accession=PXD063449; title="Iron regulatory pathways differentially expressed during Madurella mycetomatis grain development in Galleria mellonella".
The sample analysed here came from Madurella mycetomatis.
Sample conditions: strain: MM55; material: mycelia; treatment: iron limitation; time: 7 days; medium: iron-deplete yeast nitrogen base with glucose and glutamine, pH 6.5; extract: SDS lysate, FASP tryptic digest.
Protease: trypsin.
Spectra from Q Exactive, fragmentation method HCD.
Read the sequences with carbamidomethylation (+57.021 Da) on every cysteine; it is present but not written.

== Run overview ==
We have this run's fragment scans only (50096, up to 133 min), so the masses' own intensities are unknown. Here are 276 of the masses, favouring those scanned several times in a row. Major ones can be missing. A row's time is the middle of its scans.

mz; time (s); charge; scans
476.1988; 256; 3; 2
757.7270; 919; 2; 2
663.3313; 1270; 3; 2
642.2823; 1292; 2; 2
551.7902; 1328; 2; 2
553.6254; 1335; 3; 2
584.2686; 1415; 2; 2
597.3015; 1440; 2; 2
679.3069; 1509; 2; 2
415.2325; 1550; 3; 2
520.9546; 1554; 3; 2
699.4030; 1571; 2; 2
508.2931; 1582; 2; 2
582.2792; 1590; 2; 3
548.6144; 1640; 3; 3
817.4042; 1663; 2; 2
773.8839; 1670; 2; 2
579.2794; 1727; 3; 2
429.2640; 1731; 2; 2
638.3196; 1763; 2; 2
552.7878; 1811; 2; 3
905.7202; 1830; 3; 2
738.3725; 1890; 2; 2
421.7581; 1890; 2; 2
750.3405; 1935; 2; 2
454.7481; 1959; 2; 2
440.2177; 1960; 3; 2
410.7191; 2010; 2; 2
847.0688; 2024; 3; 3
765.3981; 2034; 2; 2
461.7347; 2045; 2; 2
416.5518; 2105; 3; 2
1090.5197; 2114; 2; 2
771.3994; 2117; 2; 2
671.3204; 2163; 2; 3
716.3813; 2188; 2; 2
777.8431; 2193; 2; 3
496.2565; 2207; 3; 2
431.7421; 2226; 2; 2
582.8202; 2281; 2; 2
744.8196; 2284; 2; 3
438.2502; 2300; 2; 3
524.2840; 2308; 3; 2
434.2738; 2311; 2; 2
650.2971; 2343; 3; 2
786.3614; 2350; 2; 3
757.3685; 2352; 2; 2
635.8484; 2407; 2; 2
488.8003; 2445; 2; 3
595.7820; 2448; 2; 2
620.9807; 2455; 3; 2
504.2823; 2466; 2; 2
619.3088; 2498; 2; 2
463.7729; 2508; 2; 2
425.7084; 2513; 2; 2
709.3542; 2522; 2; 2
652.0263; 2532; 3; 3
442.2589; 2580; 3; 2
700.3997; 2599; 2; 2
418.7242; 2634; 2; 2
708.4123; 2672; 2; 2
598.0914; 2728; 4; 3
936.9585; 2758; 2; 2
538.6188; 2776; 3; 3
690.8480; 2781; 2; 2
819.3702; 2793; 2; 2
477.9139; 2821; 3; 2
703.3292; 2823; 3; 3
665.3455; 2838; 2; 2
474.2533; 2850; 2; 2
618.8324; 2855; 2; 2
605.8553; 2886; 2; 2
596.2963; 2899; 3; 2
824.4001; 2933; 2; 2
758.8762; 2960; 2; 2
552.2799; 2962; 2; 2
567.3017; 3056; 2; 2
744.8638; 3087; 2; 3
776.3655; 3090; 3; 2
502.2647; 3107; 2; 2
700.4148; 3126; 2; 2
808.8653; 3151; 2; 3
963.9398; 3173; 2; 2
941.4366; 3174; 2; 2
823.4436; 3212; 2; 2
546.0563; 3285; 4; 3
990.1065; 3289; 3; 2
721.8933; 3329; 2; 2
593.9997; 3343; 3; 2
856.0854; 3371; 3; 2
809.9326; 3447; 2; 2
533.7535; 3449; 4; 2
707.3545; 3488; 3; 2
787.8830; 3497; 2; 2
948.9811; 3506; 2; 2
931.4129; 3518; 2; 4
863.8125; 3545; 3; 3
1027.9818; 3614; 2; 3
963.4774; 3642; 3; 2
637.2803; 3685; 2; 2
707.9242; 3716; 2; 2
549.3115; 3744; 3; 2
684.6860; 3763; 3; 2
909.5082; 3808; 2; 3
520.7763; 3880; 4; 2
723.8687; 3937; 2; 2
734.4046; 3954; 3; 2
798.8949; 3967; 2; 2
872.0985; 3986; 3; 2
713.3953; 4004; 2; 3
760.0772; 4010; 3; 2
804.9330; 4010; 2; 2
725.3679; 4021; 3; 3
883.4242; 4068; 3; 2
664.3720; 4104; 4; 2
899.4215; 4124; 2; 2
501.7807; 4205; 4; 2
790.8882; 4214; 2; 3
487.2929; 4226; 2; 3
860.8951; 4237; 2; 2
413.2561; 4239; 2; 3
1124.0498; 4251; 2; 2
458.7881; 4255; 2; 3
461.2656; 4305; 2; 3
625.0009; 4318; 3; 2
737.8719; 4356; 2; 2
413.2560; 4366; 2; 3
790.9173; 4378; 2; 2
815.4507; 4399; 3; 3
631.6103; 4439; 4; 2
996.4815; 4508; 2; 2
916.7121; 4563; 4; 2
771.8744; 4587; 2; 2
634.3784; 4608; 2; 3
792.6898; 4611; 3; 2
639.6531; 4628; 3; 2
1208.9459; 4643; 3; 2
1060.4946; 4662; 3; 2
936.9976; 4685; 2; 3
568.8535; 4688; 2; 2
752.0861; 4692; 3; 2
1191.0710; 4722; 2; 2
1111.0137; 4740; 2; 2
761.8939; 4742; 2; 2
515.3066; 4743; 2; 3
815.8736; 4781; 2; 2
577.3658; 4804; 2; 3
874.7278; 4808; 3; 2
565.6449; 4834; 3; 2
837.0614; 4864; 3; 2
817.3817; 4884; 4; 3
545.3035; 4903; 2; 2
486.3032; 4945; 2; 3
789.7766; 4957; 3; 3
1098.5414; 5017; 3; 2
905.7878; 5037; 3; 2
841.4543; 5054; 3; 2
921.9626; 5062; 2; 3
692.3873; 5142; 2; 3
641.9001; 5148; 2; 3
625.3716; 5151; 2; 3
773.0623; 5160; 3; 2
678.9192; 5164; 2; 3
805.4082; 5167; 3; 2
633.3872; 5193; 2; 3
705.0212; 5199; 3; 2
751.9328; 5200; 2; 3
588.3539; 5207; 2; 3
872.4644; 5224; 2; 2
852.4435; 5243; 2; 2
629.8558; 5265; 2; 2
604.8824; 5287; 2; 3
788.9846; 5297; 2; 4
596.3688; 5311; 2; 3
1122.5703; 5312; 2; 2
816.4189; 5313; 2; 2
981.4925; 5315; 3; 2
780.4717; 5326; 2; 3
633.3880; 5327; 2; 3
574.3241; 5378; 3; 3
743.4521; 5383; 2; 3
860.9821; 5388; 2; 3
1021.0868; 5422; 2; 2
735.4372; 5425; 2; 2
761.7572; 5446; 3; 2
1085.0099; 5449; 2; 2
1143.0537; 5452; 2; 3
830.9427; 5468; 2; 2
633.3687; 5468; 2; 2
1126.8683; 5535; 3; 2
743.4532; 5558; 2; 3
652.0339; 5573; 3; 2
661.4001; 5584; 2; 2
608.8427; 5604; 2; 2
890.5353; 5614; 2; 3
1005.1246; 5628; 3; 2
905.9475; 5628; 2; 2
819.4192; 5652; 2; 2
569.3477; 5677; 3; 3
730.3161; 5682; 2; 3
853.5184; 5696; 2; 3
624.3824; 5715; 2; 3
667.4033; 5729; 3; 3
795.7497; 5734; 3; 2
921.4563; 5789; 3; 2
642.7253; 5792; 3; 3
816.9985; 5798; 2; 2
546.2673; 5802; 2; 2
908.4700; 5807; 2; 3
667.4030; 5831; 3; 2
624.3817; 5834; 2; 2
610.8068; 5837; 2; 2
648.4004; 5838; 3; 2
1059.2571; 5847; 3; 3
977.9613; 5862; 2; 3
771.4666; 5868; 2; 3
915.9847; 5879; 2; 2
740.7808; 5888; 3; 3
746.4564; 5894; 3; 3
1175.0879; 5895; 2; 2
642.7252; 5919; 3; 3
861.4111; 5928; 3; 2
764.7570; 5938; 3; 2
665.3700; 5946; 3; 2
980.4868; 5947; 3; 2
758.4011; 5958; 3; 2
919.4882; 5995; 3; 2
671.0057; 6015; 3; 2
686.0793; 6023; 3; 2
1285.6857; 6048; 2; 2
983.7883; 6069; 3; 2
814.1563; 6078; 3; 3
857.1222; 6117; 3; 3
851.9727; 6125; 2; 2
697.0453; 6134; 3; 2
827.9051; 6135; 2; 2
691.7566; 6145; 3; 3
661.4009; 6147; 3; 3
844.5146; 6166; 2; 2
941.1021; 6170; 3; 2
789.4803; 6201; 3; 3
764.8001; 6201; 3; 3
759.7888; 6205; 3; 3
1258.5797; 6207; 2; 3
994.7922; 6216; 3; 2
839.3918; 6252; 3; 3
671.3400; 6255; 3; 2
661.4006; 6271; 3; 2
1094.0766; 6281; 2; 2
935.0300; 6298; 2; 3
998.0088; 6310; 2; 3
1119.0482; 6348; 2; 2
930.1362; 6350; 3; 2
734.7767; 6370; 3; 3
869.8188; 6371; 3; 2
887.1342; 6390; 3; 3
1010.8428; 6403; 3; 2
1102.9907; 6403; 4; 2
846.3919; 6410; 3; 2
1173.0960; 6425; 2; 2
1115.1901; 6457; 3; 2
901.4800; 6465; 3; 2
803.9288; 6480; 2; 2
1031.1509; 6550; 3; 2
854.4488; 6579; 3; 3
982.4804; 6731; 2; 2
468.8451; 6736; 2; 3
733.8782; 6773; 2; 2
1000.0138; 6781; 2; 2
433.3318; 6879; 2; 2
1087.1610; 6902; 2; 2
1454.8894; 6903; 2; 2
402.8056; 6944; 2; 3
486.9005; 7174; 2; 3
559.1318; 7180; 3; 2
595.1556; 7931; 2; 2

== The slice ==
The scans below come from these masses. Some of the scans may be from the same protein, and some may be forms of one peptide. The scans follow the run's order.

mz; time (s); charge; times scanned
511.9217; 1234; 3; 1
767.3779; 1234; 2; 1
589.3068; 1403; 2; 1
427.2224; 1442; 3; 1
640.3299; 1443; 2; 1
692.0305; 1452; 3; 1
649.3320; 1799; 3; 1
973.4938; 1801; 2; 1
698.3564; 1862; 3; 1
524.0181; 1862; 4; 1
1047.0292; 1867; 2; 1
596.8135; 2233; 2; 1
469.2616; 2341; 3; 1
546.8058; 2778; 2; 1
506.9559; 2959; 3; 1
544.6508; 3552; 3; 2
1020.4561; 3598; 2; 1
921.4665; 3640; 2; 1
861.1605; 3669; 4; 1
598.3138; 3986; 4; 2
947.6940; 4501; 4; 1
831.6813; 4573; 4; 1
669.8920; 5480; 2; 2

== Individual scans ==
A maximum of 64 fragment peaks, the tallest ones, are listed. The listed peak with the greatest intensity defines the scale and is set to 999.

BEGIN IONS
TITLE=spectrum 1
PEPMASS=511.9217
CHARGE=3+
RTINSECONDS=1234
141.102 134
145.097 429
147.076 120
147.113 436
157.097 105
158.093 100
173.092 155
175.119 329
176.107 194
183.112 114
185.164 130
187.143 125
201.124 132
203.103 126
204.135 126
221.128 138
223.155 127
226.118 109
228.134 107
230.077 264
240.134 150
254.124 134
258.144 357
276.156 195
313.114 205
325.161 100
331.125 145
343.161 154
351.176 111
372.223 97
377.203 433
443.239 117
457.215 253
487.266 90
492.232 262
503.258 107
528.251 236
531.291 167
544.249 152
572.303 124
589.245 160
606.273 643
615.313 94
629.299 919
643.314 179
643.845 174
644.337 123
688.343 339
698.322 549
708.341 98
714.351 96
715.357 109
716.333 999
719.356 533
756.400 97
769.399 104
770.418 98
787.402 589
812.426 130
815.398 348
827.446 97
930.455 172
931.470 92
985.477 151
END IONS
Peak identities: 145.097: a2 | 147.113: y1 | 173.092: b2 | 228.134: internal LN | 230.077: internal ND | 258.144: y2-18 | 276.156: y2 | 313.114: internal NDT-18 | 331.125: internal NDT | 343.161: internal LND | 351.176: y6-18(2+) | 377.203: y3 | 443.239: b4 | 457.215: internal NRAD | 492.232: y4 | 589.245: y5-17 | 606.273: y5 | 615.313: y11-18(2+) | 629.299: b6 | 698.322: b7-18 | 708.341: y13-17(2+) | 716.333: b7 | 719.356: y6 | 787.402: a8 | 815.398: b8
Peptide candidates: {"TANRADSVLNDTEK": "99%"}
Source protein: Iron-sulfur cluster biogenesis chaperone, mitochondrial (MMYC01_204400, A0A175WA11)

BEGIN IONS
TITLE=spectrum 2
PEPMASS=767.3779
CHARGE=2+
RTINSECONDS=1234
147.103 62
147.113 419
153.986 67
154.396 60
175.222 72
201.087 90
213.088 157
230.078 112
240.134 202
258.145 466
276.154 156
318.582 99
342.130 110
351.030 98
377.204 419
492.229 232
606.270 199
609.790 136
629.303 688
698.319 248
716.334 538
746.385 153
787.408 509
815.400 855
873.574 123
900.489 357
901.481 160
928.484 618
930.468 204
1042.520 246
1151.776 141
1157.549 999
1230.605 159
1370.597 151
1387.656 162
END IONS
Same neutral mass as scan 1, in a different charge state and at about the same time. The peaks in common include that scan's b6, b7, b8, y1, y2, y3, y4 and y5.
Peak identities: 147.113: y1 | 230.078: internal ND | 258.145: y2-18 | 276.154: y2 | 377.204: y3 | 492.229: y4 | 606.270: y5 | 629.303: b6 | 698.319: b7-18 | 716.334: b7 | 787.408: a8 | 815.400: b8 | 900.489: a9 | 928.484: b9 | 1042.520: b10 | 1157.549: b11 | 1230.605: y11-17 | 1370.597: b13-17 | 1387.656: b13
Peptide candidates: {"TANRADSVLNDTEK": "99%"}
Source protein: Iron-sulfur cluster biogenesis chaperone, mitochondrial (MMYC01_204400, A0A175WA11)

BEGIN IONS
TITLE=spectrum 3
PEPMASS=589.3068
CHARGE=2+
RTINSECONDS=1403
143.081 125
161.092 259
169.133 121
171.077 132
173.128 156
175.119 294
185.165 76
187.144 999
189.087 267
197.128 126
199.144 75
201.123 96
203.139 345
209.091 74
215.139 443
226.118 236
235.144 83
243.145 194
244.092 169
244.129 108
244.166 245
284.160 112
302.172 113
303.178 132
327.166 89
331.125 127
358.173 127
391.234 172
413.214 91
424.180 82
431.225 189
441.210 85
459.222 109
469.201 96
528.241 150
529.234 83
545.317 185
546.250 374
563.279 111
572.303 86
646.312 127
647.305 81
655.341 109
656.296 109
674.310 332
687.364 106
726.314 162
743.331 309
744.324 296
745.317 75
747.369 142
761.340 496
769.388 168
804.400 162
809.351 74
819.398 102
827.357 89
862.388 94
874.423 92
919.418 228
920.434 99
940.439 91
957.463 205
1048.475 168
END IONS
Peak identities: 161.092: a2 | 171.077: b2-18 | 189.087: b2 | 203.139: y2 | 284.160: internal SIT-18 | 302.172: internal SIT | 331.125: internal DQS | 358.173: internal NKD | 413.214: b4-18 | 431.225: b4 | 459.222: internal TNKD | 528.241: b5-18 | 546.250: b5 | 646.312: a6 | 656.296: b6-18 | 674.310: b6 | 743.331: b7-18 | 761.340: b7 | 874.423: b8 | 957.463: b9-18
Peptide candidates: {"STNKDQSITIA": "99%"}
Source protein: Iron-sulfur cluster biogenesis chaperone, mitochondrial (MMYC01_204400, A0A175WA11)

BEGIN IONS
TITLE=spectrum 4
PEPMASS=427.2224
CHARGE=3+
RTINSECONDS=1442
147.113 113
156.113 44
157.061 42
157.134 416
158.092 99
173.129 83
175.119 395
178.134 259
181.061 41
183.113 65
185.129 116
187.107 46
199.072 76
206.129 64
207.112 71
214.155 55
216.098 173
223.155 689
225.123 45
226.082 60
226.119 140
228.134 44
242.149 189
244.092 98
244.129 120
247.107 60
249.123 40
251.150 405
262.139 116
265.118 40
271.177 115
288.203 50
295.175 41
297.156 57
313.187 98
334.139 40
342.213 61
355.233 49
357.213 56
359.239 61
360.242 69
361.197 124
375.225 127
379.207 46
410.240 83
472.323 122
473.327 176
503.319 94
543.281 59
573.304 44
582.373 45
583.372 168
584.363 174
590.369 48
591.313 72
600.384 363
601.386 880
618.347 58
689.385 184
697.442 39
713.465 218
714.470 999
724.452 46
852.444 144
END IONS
Peak identities: 147.113: y1 | 157.134: a2 | 185.129: b2 | 244.129: y2-18 | 262.139: y2 | 271.177: a3 | 357.213: y3-18 | 375.225: y3 | 503.319: y4 | 618.347: y5 | 689.385: y6 | 852.444: y7
Peptide candidates: {"ALNEYADKLDK": "99%"}
Source protein: Iron-sulfur cluster biogenesis chaperone, mitochondrial (MMYC01_204400, A0A175WA11)

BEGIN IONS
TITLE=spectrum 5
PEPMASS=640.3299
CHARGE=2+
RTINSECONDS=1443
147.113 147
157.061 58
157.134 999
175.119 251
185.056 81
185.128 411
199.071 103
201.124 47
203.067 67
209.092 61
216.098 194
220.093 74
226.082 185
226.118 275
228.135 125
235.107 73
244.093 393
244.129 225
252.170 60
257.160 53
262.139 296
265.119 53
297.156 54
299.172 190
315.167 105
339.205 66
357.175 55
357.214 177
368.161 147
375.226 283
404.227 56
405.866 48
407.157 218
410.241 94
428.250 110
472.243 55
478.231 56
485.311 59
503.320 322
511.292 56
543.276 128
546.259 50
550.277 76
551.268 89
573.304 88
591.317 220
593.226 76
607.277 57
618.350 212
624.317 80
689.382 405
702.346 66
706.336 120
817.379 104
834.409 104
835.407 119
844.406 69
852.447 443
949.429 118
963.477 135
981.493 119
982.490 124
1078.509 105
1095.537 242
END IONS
The same neutral mass as scan 4, at another charge and at about the same time. Shared peaks include scan 4's b2, y1, y2, y3, y4, y5, y6 and y7.
Peak identities: 147.113: y1 | 157.134: a2 | 185.128: b2 | 216.098: internal NE-28 | 226.082: internal NE-18 | 228.135: internal LN | 235.107: internal YA | 244.093: internal NE | 244.129: y2-18 | 262.139: y2 | 299.172: b3 | 315.167: internal ADK | 357.175: internal LNE | 357.214: y3-18 | 375.226: y3 | 407.157: internal NEY | 428.250: internal ADKL | 472.243: internal DKLD | 478.231: internal YADK | 485.311: y4-18 | 503.320: y4 | 618.350: y5 | 689.382: y6 | 835.407: y7-17 | 852.447: y7 | 963.477: y8-18 | 981.493: y8 | 982.490: y8 iso1 | 1078.509: y9-17 | 1095.537: y9
Peptide candidates: {"ALNEYADKLDK": "99%"}
Source protein: Iron-sulfur cluster biogenesis chaperone, mitochondrial (MMYC01_204400, A0A175WA11)

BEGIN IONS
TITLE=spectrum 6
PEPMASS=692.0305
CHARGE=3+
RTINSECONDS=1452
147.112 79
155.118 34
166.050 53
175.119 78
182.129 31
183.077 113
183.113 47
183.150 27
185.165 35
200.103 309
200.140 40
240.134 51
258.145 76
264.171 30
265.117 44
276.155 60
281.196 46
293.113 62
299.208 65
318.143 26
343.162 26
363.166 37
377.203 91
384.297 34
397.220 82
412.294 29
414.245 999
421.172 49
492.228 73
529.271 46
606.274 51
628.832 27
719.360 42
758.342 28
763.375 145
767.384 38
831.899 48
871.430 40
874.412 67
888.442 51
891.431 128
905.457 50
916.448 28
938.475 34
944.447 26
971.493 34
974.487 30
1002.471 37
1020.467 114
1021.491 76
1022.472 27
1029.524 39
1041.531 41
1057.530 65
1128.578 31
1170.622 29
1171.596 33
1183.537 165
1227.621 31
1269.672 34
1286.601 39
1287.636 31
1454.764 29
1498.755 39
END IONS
Relative to scan 1, this peptide measures about 540.33 Da heavier. Recurring here: scan 1's y1, y2, y3, y4, y5 and y6.
Peak identities: 147.112: y1 | 182.129: b2-18 | 183.113: b2-17 | 200.140: b2 | 258.145: y2-18 | 276.155: y2 | 281.196: b3-18 | 299.208: b3 | 343.162: internal LND | 377.203: y3 | 384.297: a4 | 412.294: b4 | 492.228: y4 | 606.274: y5 | 628.832: b12(2+) | 719.360: y6 | 767.384: y14(2+) | 831.899: y15(2+) | 888.442: y16(2+) | 905.457: y8 | 1002.471: y9-18
Peptide candidates: {"KAVIETANRADSVLNDTEK": "99%"}
Source protein: Iron-sulfur cluster biogenesis chaperone, mitochondrial (MMYC01_204400, A0A175WA11)
Further peaks fit a co-eluting peptide: AQYEQAYDPAAR (2+), giving 175.119: y1 | 200.103: b2 | 363.166: b3 | 414.245: y4 | 529.271: y5 | 763.375: y7 | 891.431: y8 | 1183.537: y10

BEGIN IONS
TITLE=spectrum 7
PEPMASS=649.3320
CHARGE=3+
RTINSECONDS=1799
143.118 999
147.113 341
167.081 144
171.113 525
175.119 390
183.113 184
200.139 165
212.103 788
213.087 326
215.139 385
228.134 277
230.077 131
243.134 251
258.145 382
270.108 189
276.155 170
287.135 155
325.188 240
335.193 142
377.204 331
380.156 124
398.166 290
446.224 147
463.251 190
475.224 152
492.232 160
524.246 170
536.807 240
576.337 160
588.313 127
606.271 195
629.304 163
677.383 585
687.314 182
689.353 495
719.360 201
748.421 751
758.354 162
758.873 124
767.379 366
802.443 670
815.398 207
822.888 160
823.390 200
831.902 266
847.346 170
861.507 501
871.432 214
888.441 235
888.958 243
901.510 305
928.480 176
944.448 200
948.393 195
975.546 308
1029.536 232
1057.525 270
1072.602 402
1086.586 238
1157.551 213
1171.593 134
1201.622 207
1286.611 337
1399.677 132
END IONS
Against scan 6, this peptide measures about 128.10 Da lighter. Recurring here: that scan's y2, y3, y4, y5, y6, y14(2+), y15(2+) and y16(2+). Shifted by that mass: scan 6's b3 to 171.113 (b2 here).
Peak identities: 143.118: a2 | 147.113: y1 | 171.113: b2 | 258.145: y2-18 | 276.155: y2 | 287.135: internal TAN | 377.204: y3 | 492.232: y4 | 606.271: y5 | 719.360: y6 | 758.873: y14-17(2+) | 767.379: y14(2+) | 822.888: y15-18(2+) | 823.390: y15-17(2+) | 831.902: y15(2+) | 888.441: y16(2+)
Peptide candidates: {"AVIETANRADSVLNDTEK": "99%"}
Source protein: Iron-sulfur cluster biogenesis chaperone, mitochondrial (MMYC01_204400, A0A175WA11)

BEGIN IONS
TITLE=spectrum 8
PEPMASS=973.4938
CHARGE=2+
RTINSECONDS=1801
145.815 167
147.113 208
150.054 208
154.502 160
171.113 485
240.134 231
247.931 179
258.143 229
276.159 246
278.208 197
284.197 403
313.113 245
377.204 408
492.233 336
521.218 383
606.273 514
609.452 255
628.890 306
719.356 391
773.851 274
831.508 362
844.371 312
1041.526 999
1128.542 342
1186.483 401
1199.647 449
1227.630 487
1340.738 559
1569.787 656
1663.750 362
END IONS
Same neutral mass as scan 7, in a different charge state and at about the same time. The peaks in common include scan 7's b2, y1, y2, y3, y4, y5 and y6.
Peak identities: 147.113: y1 | 171.113: b2 | 258.143: y2-18 | 276.159: y2 | 284.197: b3 | 377.204: y3 | 492.233: y4 | 606.273: y5 | 719.356: y6 | 1041.526: b10 | 1227.630: b12 | 1569.787: b15
Peptide candidates: {"AVIETANRADSVLNDTEK": "99%"}
Source protein: Iron-sulfur cluster biogenesis chaperone, mitochondrial (MMYC01_204400, A0A175WA11)

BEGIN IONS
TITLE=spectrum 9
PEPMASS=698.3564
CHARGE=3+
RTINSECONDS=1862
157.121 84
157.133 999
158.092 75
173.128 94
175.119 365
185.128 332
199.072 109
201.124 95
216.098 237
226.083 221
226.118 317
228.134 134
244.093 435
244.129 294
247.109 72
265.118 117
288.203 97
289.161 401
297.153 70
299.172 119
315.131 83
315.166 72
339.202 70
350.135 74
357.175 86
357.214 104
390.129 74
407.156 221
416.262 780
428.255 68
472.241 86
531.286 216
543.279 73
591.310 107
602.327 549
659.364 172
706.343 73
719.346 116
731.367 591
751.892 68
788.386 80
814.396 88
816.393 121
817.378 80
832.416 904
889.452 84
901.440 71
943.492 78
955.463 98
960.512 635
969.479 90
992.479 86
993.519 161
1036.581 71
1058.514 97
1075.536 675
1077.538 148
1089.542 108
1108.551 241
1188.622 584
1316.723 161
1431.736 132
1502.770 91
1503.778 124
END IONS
Compared with scan 4, the neutral mass is about 813.40 Da heavier. Recurring here: scan 4's b2. Shifted by that mass: scan 4's y1 to 960.512 (y8 here), y2 to 1075.536 (y9 here), y3 to 1188.622 (y10 here), y4 to 1316.723 (y11 here), y5 to 1431.736 (y12 here).
Peak identities: 157.133: a2 | 158.092: y1-17 | 175.119: y1 | 185.128: b2 | 216.098: internal NE-28 | 226.083: internal NE-18 | 228.134: internal LN | 244.093: internal NE | 244.129: internal DK | 288.203: y2 | 299.172: b3 | 315.131: internal ADQ | 315.166: internal ADK | 350.135: internal YAD | 357.175: internal LNE | 357.214: internal DKL | 407.156: internal NEY | 416.262: y3 | 472.241: y8-17(2+) | 531.286: y4 | 602.327: y5 | 731.367: y6 | 751.892: y13(2+) | 832.416: y7 | 943.492: y8-17 | 960.512: y8 | 1058.514: y9-17 | 1075.536: y9 | 1188.622: y10 | 1316.723: y11 | 1431.736: y12 | 1502.770: y13 | 1503.778: y13 iso1
Peptide candidates: {"ALNEYADKLDKTEADQIR": "99%"}
Source protein: Iron-sulfur cluster biogenesis chaperone, mitochondrial (MMYC01_204400, A0A175WA11)

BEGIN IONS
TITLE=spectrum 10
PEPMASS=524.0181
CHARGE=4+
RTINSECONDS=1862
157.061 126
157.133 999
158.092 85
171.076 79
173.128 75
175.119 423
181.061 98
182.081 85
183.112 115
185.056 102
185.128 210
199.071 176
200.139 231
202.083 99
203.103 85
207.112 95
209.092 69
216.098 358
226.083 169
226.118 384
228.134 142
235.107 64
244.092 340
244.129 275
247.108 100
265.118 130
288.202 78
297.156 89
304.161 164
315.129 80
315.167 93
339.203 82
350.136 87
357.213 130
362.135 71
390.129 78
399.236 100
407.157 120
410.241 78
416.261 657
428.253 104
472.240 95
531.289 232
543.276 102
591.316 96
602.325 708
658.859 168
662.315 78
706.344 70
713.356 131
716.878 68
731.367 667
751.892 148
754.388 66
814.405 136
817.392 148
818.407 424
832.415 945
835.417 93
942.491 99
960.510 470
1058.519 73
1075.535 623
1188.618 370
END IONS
Same neutral mass as scan 9, in a different charge state and at about the same time. Shared peaks include scan 9's y4, y5, y6, y7, y8, y9, y10 and y13(2+).
Peak identities: 157.133: a2 | 158.092: y1-17 | 175.119: y1 | 185.128: b2 | 200.139: internal LN-28 | 207.112: internal YA-28 | 216.098: internal NE-28 | 226.083: internal NE-18 | 228.134: internal LN | 235.107: internal YA | 244.092: internal NE | 244.129: internal DK | 288.202: y2 | 315.129: internal ADQ | 315.167: internal ADK | 350.136: internal YAD | 357.213: internal DKL | 399.236: y3-17 | 407.157: internal NEY | 416.261: y3 | 428.253: internal ADKL | 472.240: internal DKLD | 531.289: y4 | 602.325: y5 | 658.859: y11(2+) | 662.315: b6 | 713.356: y6-18 | 731.367: y6 | 751.892: y13(2+) | 814.405: y7-18 | 832.415: y7 | 942.491: y8-18 | 960.510: y8 | 1058.519: y9-17 | 1075.535: y9 | 1188.618: y10
Peptide candidates: {"ALNEYADKLDKTEADQIR": "99%"}
Source protein: Iron-sulfur cluster biogenesis chaperone, mitochondrial (MMYC01_204400, A0A175WA11)

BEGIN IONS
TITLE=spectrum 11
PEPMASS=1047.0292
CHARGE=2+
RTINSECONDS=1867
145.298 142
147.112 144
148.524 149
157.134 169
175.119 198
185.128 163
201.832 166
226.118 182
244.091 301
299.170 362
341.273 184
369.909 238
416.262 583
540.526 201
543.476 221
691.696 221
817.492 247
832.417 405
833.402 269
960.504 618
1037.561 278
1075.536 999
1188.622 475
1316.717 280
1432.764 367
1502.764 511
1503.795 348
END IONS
The same neutral mass as scan 10, at another charge and at about the same time. Recurring here: that scan's b2, y1, y3, y7, y8, y9 and y10.
Peak identities: 157.134: a2 | 175.119: y1 | 185.128: b2 | 244.091: internal NE | 299.170: b3 | 416.262: y3 | 832.417: y7 | 960.504: y8 | 1075.536: y9 | 1188.622: y10 | 1316.717: y11
Peptide candidates: {"ALNEYADKLDKTEADQIR": "99%"}
Source protein: Iron-sulfur cluster biogenesis chaperone, mitochondrial (MMYC01_204400, A0A175WA11)

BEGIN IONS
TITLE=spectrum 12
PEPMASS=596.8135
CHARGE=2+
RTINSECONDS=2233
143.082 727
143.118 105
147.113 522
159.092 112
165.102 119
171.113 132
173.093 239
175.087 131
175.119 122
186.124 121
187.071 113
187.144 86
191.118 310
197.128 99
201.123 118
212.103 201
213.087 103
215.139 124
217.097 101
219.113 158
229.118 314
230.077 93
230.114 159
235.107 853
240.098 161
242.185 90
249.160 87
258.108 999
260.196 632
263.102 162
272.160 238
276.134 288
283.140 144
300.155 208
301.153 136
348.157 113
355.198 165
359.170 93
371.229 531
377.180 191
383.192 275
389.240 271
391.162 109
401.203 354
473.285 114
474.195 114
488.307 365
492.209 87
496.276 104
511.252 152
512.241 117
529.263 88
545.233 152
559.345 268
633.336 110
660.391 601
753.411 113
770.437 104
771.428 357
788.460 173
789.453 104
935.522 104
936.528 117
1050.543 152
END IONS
Peak identities: 143.082: b2 | 143.118: internal AV-28 | 147.113: y1 | 171.113: internal AV | 173.093: internal TA | 187.071: internal AD | 201.123: internal VE-28 | 229.118: internal VE | 230.114: a3 | 235.107: internal DF-28 | 240.098: b3-18 | 242.185: y2-18 | 258.108: b3 | 260.196: y2 | 263.102: internal DF | 272.160: internal TAV | 276.134: internal FQ | 283.140: internal QTA-18 | 300.155: internal AVE | 301.153: internal QTA | 359.170: internal FQT-18 | 371.229: y3-18 | 377.180: internal FQT | 389.240: y3 | 391.162: internal DFQ | 401.203: internal TAVE | 488.307: y4 | 492.209: internal DFQT | 559.345: y5 | 660.391: y6 | 770.437: y7-18 | 771.428: y7-17 | 788.460: y7 | 935.522: y8 | 936.528: y8 iso1 | 1050.543: y9
Peptide candidates: {"AADFQTAVEIK": "99%"}
Source protein: Iron-sulfur cluster biogenesis chaperone, mitochondrial (MMYC01_204400, A0A175WA11)

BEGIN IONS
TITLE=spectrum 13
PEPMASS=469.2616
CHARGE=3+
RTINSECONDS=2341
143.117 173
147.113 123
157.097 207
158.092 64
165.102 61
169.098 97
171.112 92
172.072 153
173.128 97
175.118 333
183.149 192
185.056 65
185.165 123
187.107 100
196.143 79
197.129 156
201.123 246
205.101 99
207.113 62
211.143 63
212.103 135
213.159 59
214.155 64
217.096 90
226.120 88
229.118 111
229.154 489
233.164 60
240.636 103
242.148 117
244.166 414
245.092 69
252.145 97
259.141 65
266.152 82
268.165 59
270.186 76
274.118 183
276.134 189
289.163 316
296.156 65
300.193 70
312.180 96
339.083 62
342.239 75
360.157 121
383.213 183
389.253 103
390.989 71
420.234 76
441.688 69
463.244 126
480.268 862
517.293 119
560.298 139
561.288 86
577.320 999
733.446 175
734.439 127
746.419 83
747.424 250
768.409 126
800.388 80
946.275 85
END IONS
Peak identities: 158.092: y1-17 | 172.072: b2 | 175.118: y1 | 240.636: y4(2+) | 266.152: internal PPA | 268.165: internal GIP | 289.163: y5(2+) | 312.180: y2 | 383.213: y3 | 463.244: y4-17 | 480.268: y4 | 560.298: y5-17 | 577.320: y5 | 747.424: y7
Peptide candidates: {"GNFQLVGIPPAHR": "99%"}
Source protein: Iron-sulfur cluster biogenesis chaperone, mitochondrial (MMYC01_204400, A0A175WA11)

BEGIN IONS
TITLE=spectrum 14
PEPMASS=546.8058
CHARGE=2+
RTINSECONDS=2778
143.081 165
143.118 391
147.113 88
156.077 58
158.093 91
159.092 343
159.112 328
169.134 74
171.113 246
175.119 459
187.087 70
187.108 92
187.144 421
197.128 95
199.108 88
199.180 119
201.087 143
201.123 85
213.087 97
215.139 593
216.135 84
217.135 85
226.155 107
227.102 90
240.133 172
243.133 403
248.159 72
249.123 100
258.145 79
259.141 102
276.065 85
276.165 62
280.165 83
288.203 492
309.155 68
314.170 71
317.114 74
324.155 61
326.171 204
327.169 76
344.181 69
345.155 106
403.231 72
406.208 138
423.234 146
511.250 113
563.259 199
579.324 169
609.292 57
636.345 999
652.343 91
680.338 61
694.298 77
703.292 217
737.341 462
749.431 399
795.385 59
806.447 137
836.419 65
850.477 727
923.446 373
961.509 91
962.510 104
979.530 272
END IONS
Peak identities: 143.118: internal LG-28 | 158.093: y1-17 | 171.113: internal LG | 175.119: y1 | 215.139: a2 | 243.133: b2 | 249.123: internal FT | 259.141: y2-17 | 276.165: y2 | 326.171: b3-18 | 344.181: b3 | 406.208: y3-17 | 423.234: y3 | 579.324: y5 | 636.345: y6 | 749.431: y7 | 850.477: y8 | 961.509: y9-18 | 962.510: y9-18 iso1
Peptide candidates: {"IETLGGVFTR": "99%"}
Source protein: Iron-sulfur cluster biogenesis chaperone, mitochondrial (MMYC01_204400, A0A175WA11)

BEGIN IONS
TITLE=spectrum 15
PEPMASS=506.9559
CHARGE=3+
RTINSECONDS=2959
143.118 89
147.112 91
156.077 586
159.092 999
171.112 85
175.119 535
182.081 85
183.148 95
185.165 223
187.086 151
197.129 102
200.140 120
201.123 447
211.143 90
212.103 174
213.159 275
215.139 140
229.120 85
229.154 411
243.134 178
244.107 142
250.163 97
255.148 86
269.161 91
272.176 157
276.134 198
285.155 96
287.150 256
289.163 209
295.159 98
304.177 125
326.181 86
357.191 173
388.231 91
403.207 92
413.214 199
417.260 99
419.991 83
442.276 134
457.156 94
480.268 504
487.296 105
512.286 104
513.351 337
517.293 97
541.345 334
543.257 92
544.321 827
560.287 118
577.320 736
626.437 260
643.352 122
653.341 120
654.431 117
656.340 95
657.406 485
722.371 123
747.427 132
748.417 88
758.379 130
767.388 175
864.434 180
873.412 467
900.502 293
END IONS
Relative to scan 13, this peptide measures about 113.08 Da heavier. Shared peaks include that scan's y1, y4, y5, y5(2+) and y7. Moved by the same mass: that scan's b2 to 285.155 (b3 here).
Peak identities: 143.118: a2 | 171.112: b2 | 175.119: y1 | 285.155: b3 | 289.163: y5(2+) | 403.207: internal PPAH | 480.268: y4 | 543.257: b5-17 | 544.321: y10(2+) | 560.287: b5 | 577.320: y5 | 656.340: b6-17 | 747.427: y7
Peptide candidates: {"LGNFQLVGIPPAHR": "99%"}
Source protein: Iron-sulfur cluster biogenesis chaperone, mitochondrial (MMYC01_204400, A0A175WA11)

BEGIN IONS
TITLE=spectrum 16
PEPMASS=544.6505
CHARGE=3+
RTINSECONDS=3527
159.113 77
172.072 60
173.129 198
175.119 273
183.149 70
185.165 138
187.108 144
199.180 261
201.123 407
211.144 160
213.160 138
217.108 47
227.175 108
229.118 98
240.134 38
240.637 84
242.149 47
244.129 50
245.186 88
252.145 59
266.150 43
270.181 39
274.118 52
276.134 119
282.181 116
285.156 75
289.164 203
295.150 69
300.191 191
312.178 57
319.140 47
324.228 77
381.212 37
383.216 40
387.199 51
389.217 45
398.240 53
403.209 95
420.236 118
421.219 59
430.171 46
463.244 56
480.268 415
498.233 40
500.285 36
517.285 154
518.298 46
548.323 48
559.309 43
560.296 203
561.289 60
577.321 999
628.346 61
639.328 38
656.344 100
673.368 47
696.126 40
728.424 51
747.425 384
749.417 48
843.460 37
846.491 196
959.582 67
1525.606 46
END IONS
Against scan 15, the neutral mass is about 113.08 Da heavier. Recurring here: scan 15's y1, y4, y5, y5(2+) and y7. Moved by the same mass: scan 15's b3 to 398.240 (b4 here), b5 to 673.368 (b6 here).
Peak identities: 172.072: internal GN | 175.119: y1 | 183.149: internal IP-28 | 185.165: internal LV-28 | 199.180: a2 | 211.144: internal IP | 213.160: internal LV | 227.175: b2 | 240.637: y4(2+) | 242.149: internal QL | 266.150: internal PPA | 270.181: internal LVG | 276.134: internal FQ | 285.156: internal LGN | 289.164: y5(2+) | 295.150: y2-17 | 312.178: y2 | 319.140: internal GNF | 381.212: b4-17 | 383.216: y3 | 389.217: internal FQL | 398.240: b4 | 403.209: internal PPAH | 463.244: y4-17 | 480.268: y4 | 560.296: y5-17 | 577.321: y5 | 656.344: b6-17 | 673.368: b6 | 747.425: y7 | 846.491: y8 | 959.582: y9
Peptide candidates: {"LLGNFQLVGIPPAHR": "99%"}
Source protein: Iron-sulfur cluster biogenesis chaperone, mitochondrial (MMYC01_204400, A0A175WA11)

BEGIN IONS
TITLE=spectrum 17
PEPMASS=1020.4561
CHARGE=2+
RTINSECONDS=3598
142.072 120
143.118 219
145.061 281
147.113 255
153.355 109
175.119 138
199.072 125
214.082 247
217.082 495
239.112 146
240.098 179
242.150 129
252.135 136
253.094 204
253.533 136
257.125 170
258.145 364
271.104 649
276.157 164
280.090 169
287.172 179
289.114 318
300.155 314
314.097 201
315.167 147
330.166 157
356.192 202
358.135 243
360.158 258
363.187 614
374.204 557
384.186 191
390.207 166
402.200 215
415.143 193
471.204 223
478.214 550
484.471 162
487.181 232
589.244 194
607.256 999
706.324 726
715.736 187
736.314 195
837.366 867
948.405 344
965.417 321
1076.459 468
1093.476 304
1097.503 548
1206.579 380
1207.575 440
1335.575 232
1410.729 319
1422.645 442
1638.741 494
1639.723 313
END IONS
Peak identities: 145.061: b2 | 147.113: y1 | 199.072: internal SE-18 | 214.082: b3-18 | 217.082: internal SE | 242.150: internal IQ | 257.125: internal QQ | 258.145: y2-18 | 271.104: b4-18 | 276.157: y2 | 289.114: b4 | 315.167: internal GSGL | 330.166: internal LSE | 360.158: internal MVE | 363.187: y3 | 374.204: a5 | 384.186: b5-18 | 402.200: b5 | 478.214: y4 | 589.244: y5-18 | 607.256: y5 | 706.324: y6 | 837.366: y7 | 948.405: y8-17 | 965.417: y8 | 1076.459: y9-17 | 1093.476: y9 | 1206.579: y10 | 1207.575: y10 iso1 | 1422.645: y12
Peptide candidates: {"SGSGLSESEIQQMVEDSEK": "99%"}
Source protein: Iron-sulfur cluster biogenesis chaperone, mitochondrial (MMYC01_204400, A0A175WA11)

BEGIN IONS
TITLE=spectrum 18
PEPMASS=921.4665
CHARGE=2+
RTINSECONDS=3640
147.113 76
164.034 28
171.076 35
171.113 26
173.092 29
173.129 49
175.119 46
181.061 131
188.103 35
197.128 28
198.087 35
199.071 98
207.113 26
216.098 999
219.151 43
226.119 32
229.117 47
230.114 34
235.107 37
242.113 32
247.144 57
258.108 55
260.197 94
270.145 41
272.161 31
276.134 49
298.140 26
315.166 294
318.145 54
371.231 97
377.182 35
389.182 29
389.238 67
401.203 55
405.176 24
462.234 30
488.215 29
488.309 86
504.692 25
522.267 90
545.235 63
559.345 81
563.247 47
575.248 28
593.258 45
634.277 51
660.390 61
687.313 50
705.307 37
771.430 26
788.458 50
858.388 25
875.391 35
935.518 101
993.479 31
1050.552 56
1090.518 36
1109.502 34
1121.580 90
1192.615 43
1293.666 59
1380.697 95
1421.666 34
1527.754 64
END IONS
Relative to scan 12, the neutral mass is about 649.31 Da heavier. The peaks in common include that scan's y2, y3, y4, y5, y6, y7, y8 and y9.
Peak identities: 147.113: y1 | 171.113: internal AV | 173.092: internal TA | 188.103: a2 | 198.087: b2-18 | 199.071: b2-17 | 207.113: internal FS-28 | 216.098: b2 | 219.151: internal VF-28 | 229.117: internal VE | 230.114: internal QT | 235.107: internal FS | 247.144: internal VF | 258.108: internal AAD | 260.197: y2 | 272.161: internal TAV | 276.134: internal FQ | 298.140: b3-17 | 315.166: b3 | 371.231: y3-18 | 377.182: internal FQT | 389.238: y3 | 401.203: internal TAVE | 405.176: internal AADF | 462.234: b4 | 488.309: y4 | 559.345: y5 | 660.390: y6 | 771.430: y7-17 | 788.458: y7 | 935.518: y8 | 1050.552: y9 | 1121.580: y10 | 1192.615: y11 | 1293.666: y12 | 1380.697: y13 | 1527.754: y14
Peptide candidates: {"SQVFSTAADFQTAVEIK": "99%"}
Source protein: Iron-sulfur cluster biogenesis chaperone, mitochondrial (MMYC01_204400, A0A175WA11)

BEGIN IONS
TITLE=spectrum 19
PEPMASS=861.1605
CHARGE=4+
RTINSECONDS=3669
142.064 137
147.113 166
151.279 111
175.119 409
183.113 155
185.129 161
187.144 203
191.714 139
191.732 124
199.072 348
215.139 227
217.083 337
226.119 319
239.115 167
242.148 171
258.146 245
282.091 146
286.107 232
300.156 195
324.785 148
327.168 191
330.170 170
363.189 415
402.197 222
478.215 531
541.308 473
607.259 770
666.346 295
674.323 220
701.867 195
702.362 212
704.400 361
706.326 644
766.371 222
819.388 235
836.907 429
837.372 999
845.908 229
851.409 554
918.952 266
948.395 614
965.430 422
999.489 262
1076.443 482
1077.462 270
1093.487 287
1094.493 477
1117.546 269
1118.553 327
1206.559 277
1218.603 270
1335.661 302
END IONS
Against scan 17, the neutral mass is about 1401.72 Da heavier. Shared peaks include that scan's y3, y4, y5, y6, y7, y8, y9 and y10.
Peak identities: 147.113: y1 | 185.129: internal IA | 187.144: internal IT-28 | 199.072: internal SE-18 | 215.139: internal IT | 217.083: internal SE | 226.119: b2-18 | 258.146: y2-18 | 330.170: internal LSE | 363.189: y3 | 478.215: y4 | 607.259: y5 | 666.346: b12(2+) | 701.867: b13(2+) | 706.326: y6 | 836.907: b17-18(2+) | 837.372: y7 | 845.908: b17(2+) | 948.395: y8-17 | 965.430: y8 | 1076.443: y9-17 | 1093.487: y9 | 1117.546: b10 | 1118.553: b22(2+) | 1206.559: y10 | 1218.603: b11
Peptide candidates: {"DKSTNKDQSITIASGSGLSESEIQQMVEDSEK": "90%"}
Source protein: Iron-sulfur cluster biogenesis chaperone, mitochondrial (MMYC01_204400, A0A175WA11)

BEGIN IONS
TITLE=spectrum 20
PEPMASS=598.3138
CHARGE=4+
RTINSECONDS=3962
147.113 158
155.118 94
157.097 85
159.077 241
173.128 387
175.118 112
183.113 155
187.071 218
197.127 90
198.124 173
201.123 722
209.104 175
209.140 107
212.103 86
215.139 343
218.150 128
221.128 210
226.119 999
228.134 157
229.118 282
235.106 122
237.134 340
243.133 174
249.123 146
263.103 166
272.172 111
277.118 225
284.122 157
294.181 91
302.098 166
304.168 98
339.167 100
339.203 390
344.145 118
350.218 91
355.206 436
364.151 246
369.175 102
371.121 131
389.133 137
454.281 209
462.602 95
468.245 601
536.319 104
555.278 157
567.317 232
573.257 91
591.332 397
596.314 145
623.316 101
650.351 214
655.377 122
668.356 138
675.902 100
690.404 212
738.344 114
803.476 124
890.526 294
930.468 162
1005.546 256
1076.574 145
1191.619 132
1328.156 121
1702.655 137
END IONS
Peak identities: 147.113: y1 | 157.097: b2 | 201.123: y2-17 | 218.150: y2 | 302.098: internal DAD | 339.203: internal PQI | 344.145: internal DID | 350.218: internal IVH | 355.206: y3 | 364.151: internal TFD | 389.133: internal DADS | 454.281: y4 | 468.245: internal PQIE | 567.317: internal PQIEV | 591.332: y5 | 596.314: y11(2+) | 690.404: y6 | 803.476: y7 | 890.526: y8 | 1005.546: y9 | 1076.574: y10 | 1191.619: y11
Peptide candidates: {"GVPQIEVTFDIDADSIVHVHAK": "99%"}
Source protein: Iron-sulfur cluster biogenesis chaperone, mitochondrial (MMYC01_204400, A0A175WA11)

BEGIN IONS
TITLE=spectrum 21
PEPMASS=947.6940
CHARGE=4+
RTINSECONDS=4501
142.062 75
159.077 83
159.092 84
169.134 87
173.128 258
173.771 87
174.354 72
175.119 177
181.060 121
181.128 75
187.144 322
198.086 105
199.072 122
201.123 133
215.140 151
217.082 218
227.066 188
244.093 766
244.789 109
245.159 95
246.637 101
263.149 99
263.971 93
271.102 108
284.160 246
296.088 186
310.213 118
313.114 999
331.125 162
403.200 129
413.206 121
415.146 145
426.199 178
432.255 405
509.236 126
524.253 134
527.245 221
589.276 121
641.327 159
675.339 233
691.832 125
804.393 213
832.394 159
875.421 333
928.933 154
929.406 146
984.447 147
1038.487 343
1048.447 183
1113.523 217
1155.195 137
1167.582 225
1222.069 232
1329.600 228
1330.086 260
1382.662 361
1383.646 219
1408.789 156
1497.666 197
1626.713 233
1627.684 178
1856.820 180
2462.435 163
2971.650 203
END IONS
Peak identities: 159.077: internal AS | 173.128: internal SI-28 | 175.119: y1 | 187.144: internal IT-28 | 199.072: internal SE-18 | 201.123: internal SI | 215.140: internal IT | 217.082: internal SE | 227.066: b2-17 | 244.093: b2 | 313.114: b3-18 | 331.125: b3 | 426.199: b4-18 | 432.255: y3 | 527.245: b5-18 | 641.327: b6-17 | 675.339: y5 | 691.832: y11(2+) | 804.393: y6 | 875.421: y7 | 928.933: y15(2+) | 984.447: y16-17(2+) | 1038.487: y8 | 1048.447: y17-17(2+) | 1113.523: y18(2+) | 1329.600: y22(2+) | 1382.662: y11 | 1497.666: y12 | 1626.713: y13 | 1856.820: y15
Peptide candidates: {"DQSITIASGSGLSESEIQQMVEDSEKYAEQDKER": "90%"}
Source protein: Iron-sulfur cluster biogenesis chaperone, mitochondrial (MMYC01_204400, A0A175WA11)

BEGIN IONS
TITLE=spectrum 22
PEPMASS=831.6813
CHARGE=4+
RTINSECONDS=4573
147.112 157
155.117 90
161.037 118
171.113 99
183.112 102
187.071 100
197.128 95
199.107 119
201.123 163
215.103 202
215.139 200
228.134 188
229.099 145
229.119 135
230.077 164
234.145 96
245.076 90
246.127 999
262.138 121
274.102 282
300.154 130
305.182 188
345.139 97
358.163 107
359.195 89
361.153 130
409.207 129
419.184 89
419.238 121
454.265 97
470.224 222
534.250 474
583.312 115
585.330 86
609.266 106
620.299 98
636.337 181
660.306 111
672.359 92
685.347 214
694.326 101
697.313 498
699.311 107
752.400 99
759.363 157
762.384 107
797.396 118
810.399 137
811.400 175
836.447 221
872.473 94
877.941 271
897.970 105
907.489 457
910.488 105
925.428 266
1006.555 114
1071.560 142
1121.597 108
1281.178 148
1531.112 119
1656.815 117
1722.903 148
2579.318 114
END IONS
Peak identities: 147.112: y1 | 246.127: a2 | 262.138: y2 | 274.102: internal SGE | 300.154: internal GEI | 361.153: b3 | 409.207: y3 | 470.224: internal PTAAE | 636.337: y5 | 660.306: b6 | 836.447: y7 | 907.489: y8 | 1006.555: y9
Peptide candidates: {"CLSGEITPTAAEIKEKTDELQVASLNLFDK as its M+3 isotope": "90%"}
Source protein: Iron-sulfur cluster biogenesis chaperone, mitochondrial (MMYC01_204400, A0A175WA11)

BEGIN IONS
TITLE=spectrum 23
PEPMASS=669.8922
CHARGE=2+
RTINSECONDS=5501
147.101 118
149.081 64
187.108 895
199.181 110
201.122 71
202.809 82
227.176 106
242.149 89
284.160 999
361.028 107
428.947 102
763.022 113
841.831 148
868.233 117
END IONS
Compared with scan 16, the neutral mass is about 293.16 Da lighter. Shared peaks include that scan's b2. Shifted by that mass: that scan's y4 to 187.108 (y2 here), y5 to 284.160 (y3 here).
Peak identities: 187.108: y2 | 199.181: a2 | 227.176: b2 | 242.149: internal QL | 284.160: y3
Peptide candidates: {"LLGNFQLVGIPPA": "75%"}
Source protein: Iron-sulfur cluster biogenesis chaperone, mitochondrial (MMYC01_204400, A0A175WA11), if the peptide is right

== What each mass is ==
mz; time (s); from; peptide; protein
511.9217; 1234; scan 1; TANRADSVLNDTEK; Iron-sulfur cluster biogenesis chaperone, mitochondrial (A0A175WA11)
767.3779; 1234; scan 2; TANRADSVLNDTEK; Iron-sulfur cluster biogenesis chaperone, mitochondrial (A0A175WA11)
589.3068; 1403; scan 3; STNKDQSITIA; Iron-sulfur cluster biogenesis chaperone, mitochondrial (A0A175WA11)
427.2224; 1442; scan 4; ALNEYADKLDK; Iron-sulfur cluster biogenesis chaperone, mitochondrial (A0A175WA11)
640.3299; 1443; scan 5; ALNEYADKLDK; Iron-sulfur cluster biogenesis chaperone, mitochondrial (A0A175WA11)
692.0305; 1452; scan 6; KAVIETANRADSVLNDTEK; Iron-sulfur cluster biogenesis chaperone, mitochondrial (A0A175WA11)
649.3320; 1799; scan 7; AVIETANRADSVLNDTEK; Iron-sulfur cluster biogenesis chaperone, mitochondrial (A0A175WA11)
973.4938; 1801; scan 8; AVIETANRADSVLNDTEK; Iron-sulfur cluster biogenesis chaperone, mitochondrial (A0A175WA11)
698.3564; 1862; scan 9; ALNEYADKLDKTEADQIR; Iron-sulfur cluster biogenesis chaperone, mitochondrial (A0A175WA11)
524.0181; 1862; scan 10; ALNEYADKLDKTEADQIR; Iron-sulfur cluster biogenesis chaperone, mitochondrial (A0A175WA11)
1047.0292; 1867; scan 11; ALNEYADKLDKTEADQIR; Iron-sulfur cluster biogenesis chaperone, mitochondrial (A0A175WA11)
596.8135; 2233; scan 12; AADFQTAVEIK; Iron-sulfur cluster biogenesis chaperone, mitochondrial (A0A175WA11)
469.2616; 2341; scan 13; GNFQLVGIPPAHR; Iron-sulfur cluster biogenesis chaperone, mitochondrial (A0A175WA11)
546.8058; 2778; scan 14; IETLGGVFTR; Iron-sulfur cluster biogenesis chaperone, mitochondrial (A0A175WA11)
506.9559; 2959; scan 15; LGNFQLVGIPPAHR; Iron-sulfur cluster biogenesis chaperone, mitochondrial (A0A175WA11)
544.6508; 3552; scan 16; LLGNFQLVGIPPAHR; Iron-sulfur cluster biogenesis chaperone, mitochondrial (A0A175WA11)
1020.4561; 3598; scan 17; SGSGLSESEIQQMVEDSEK; Iron-sulfur cluster biogenesis chaperone, mitochondrial (A0A175WA11)
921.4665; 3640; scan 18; SQVFSTAADFQTAVEIK; Iron-sulfur cluster biogenesis chaperone, mitochondrial (A0A175WA11)
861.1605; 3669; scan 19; DKSTNKDQSITIASGSGLSESEIQQMVEDSEK; Iron-sulfur cluster biogenesis chaperone, mitochondrial (A0A175WA11)
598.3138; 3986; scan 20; GVPQIEVTFDIDADSIVHVHAK; Iron-sulfur cluster biogenesis chaperone, mitochondrial (A0A175WA11)
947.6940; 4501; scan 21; DQSITIASGSGLSESEIQQMVEDSEKYAEQDKER; Iron-sulfur cluster biogenesis chaperone, mitochondrial (A0A175WA11)
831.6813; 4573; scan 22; CLSGEITPTAAEIKEKTDELQVASLNLFDK as its M+3 isotope; Iron-sulfur cluster biogenesis chaperone, mitochondrial (A0A175WA11)
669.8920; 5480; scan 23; LLGNFQLVGIPPA (uncertain); Iron-sulfur cluster biogenesis chaperone, mitochondrial (A0A175WA11), if the peptide is right

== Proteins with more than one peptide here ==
- Scans 1, 2, 3, 4, 5, 6, 7, 8, 9, 10, 11, 12, 13, 14, 15, 16, 17, 18, 19, 20, 21 and 22: 17 peptides of Iron-sulfur cluster biogenesis chaperone, mitochondrial (MMYC01_204400, A0A175WA11). These scans cover residues 438-447, 460-476, 490-603 and 616-645 of its 670 residues. Scan 23 may belong here too.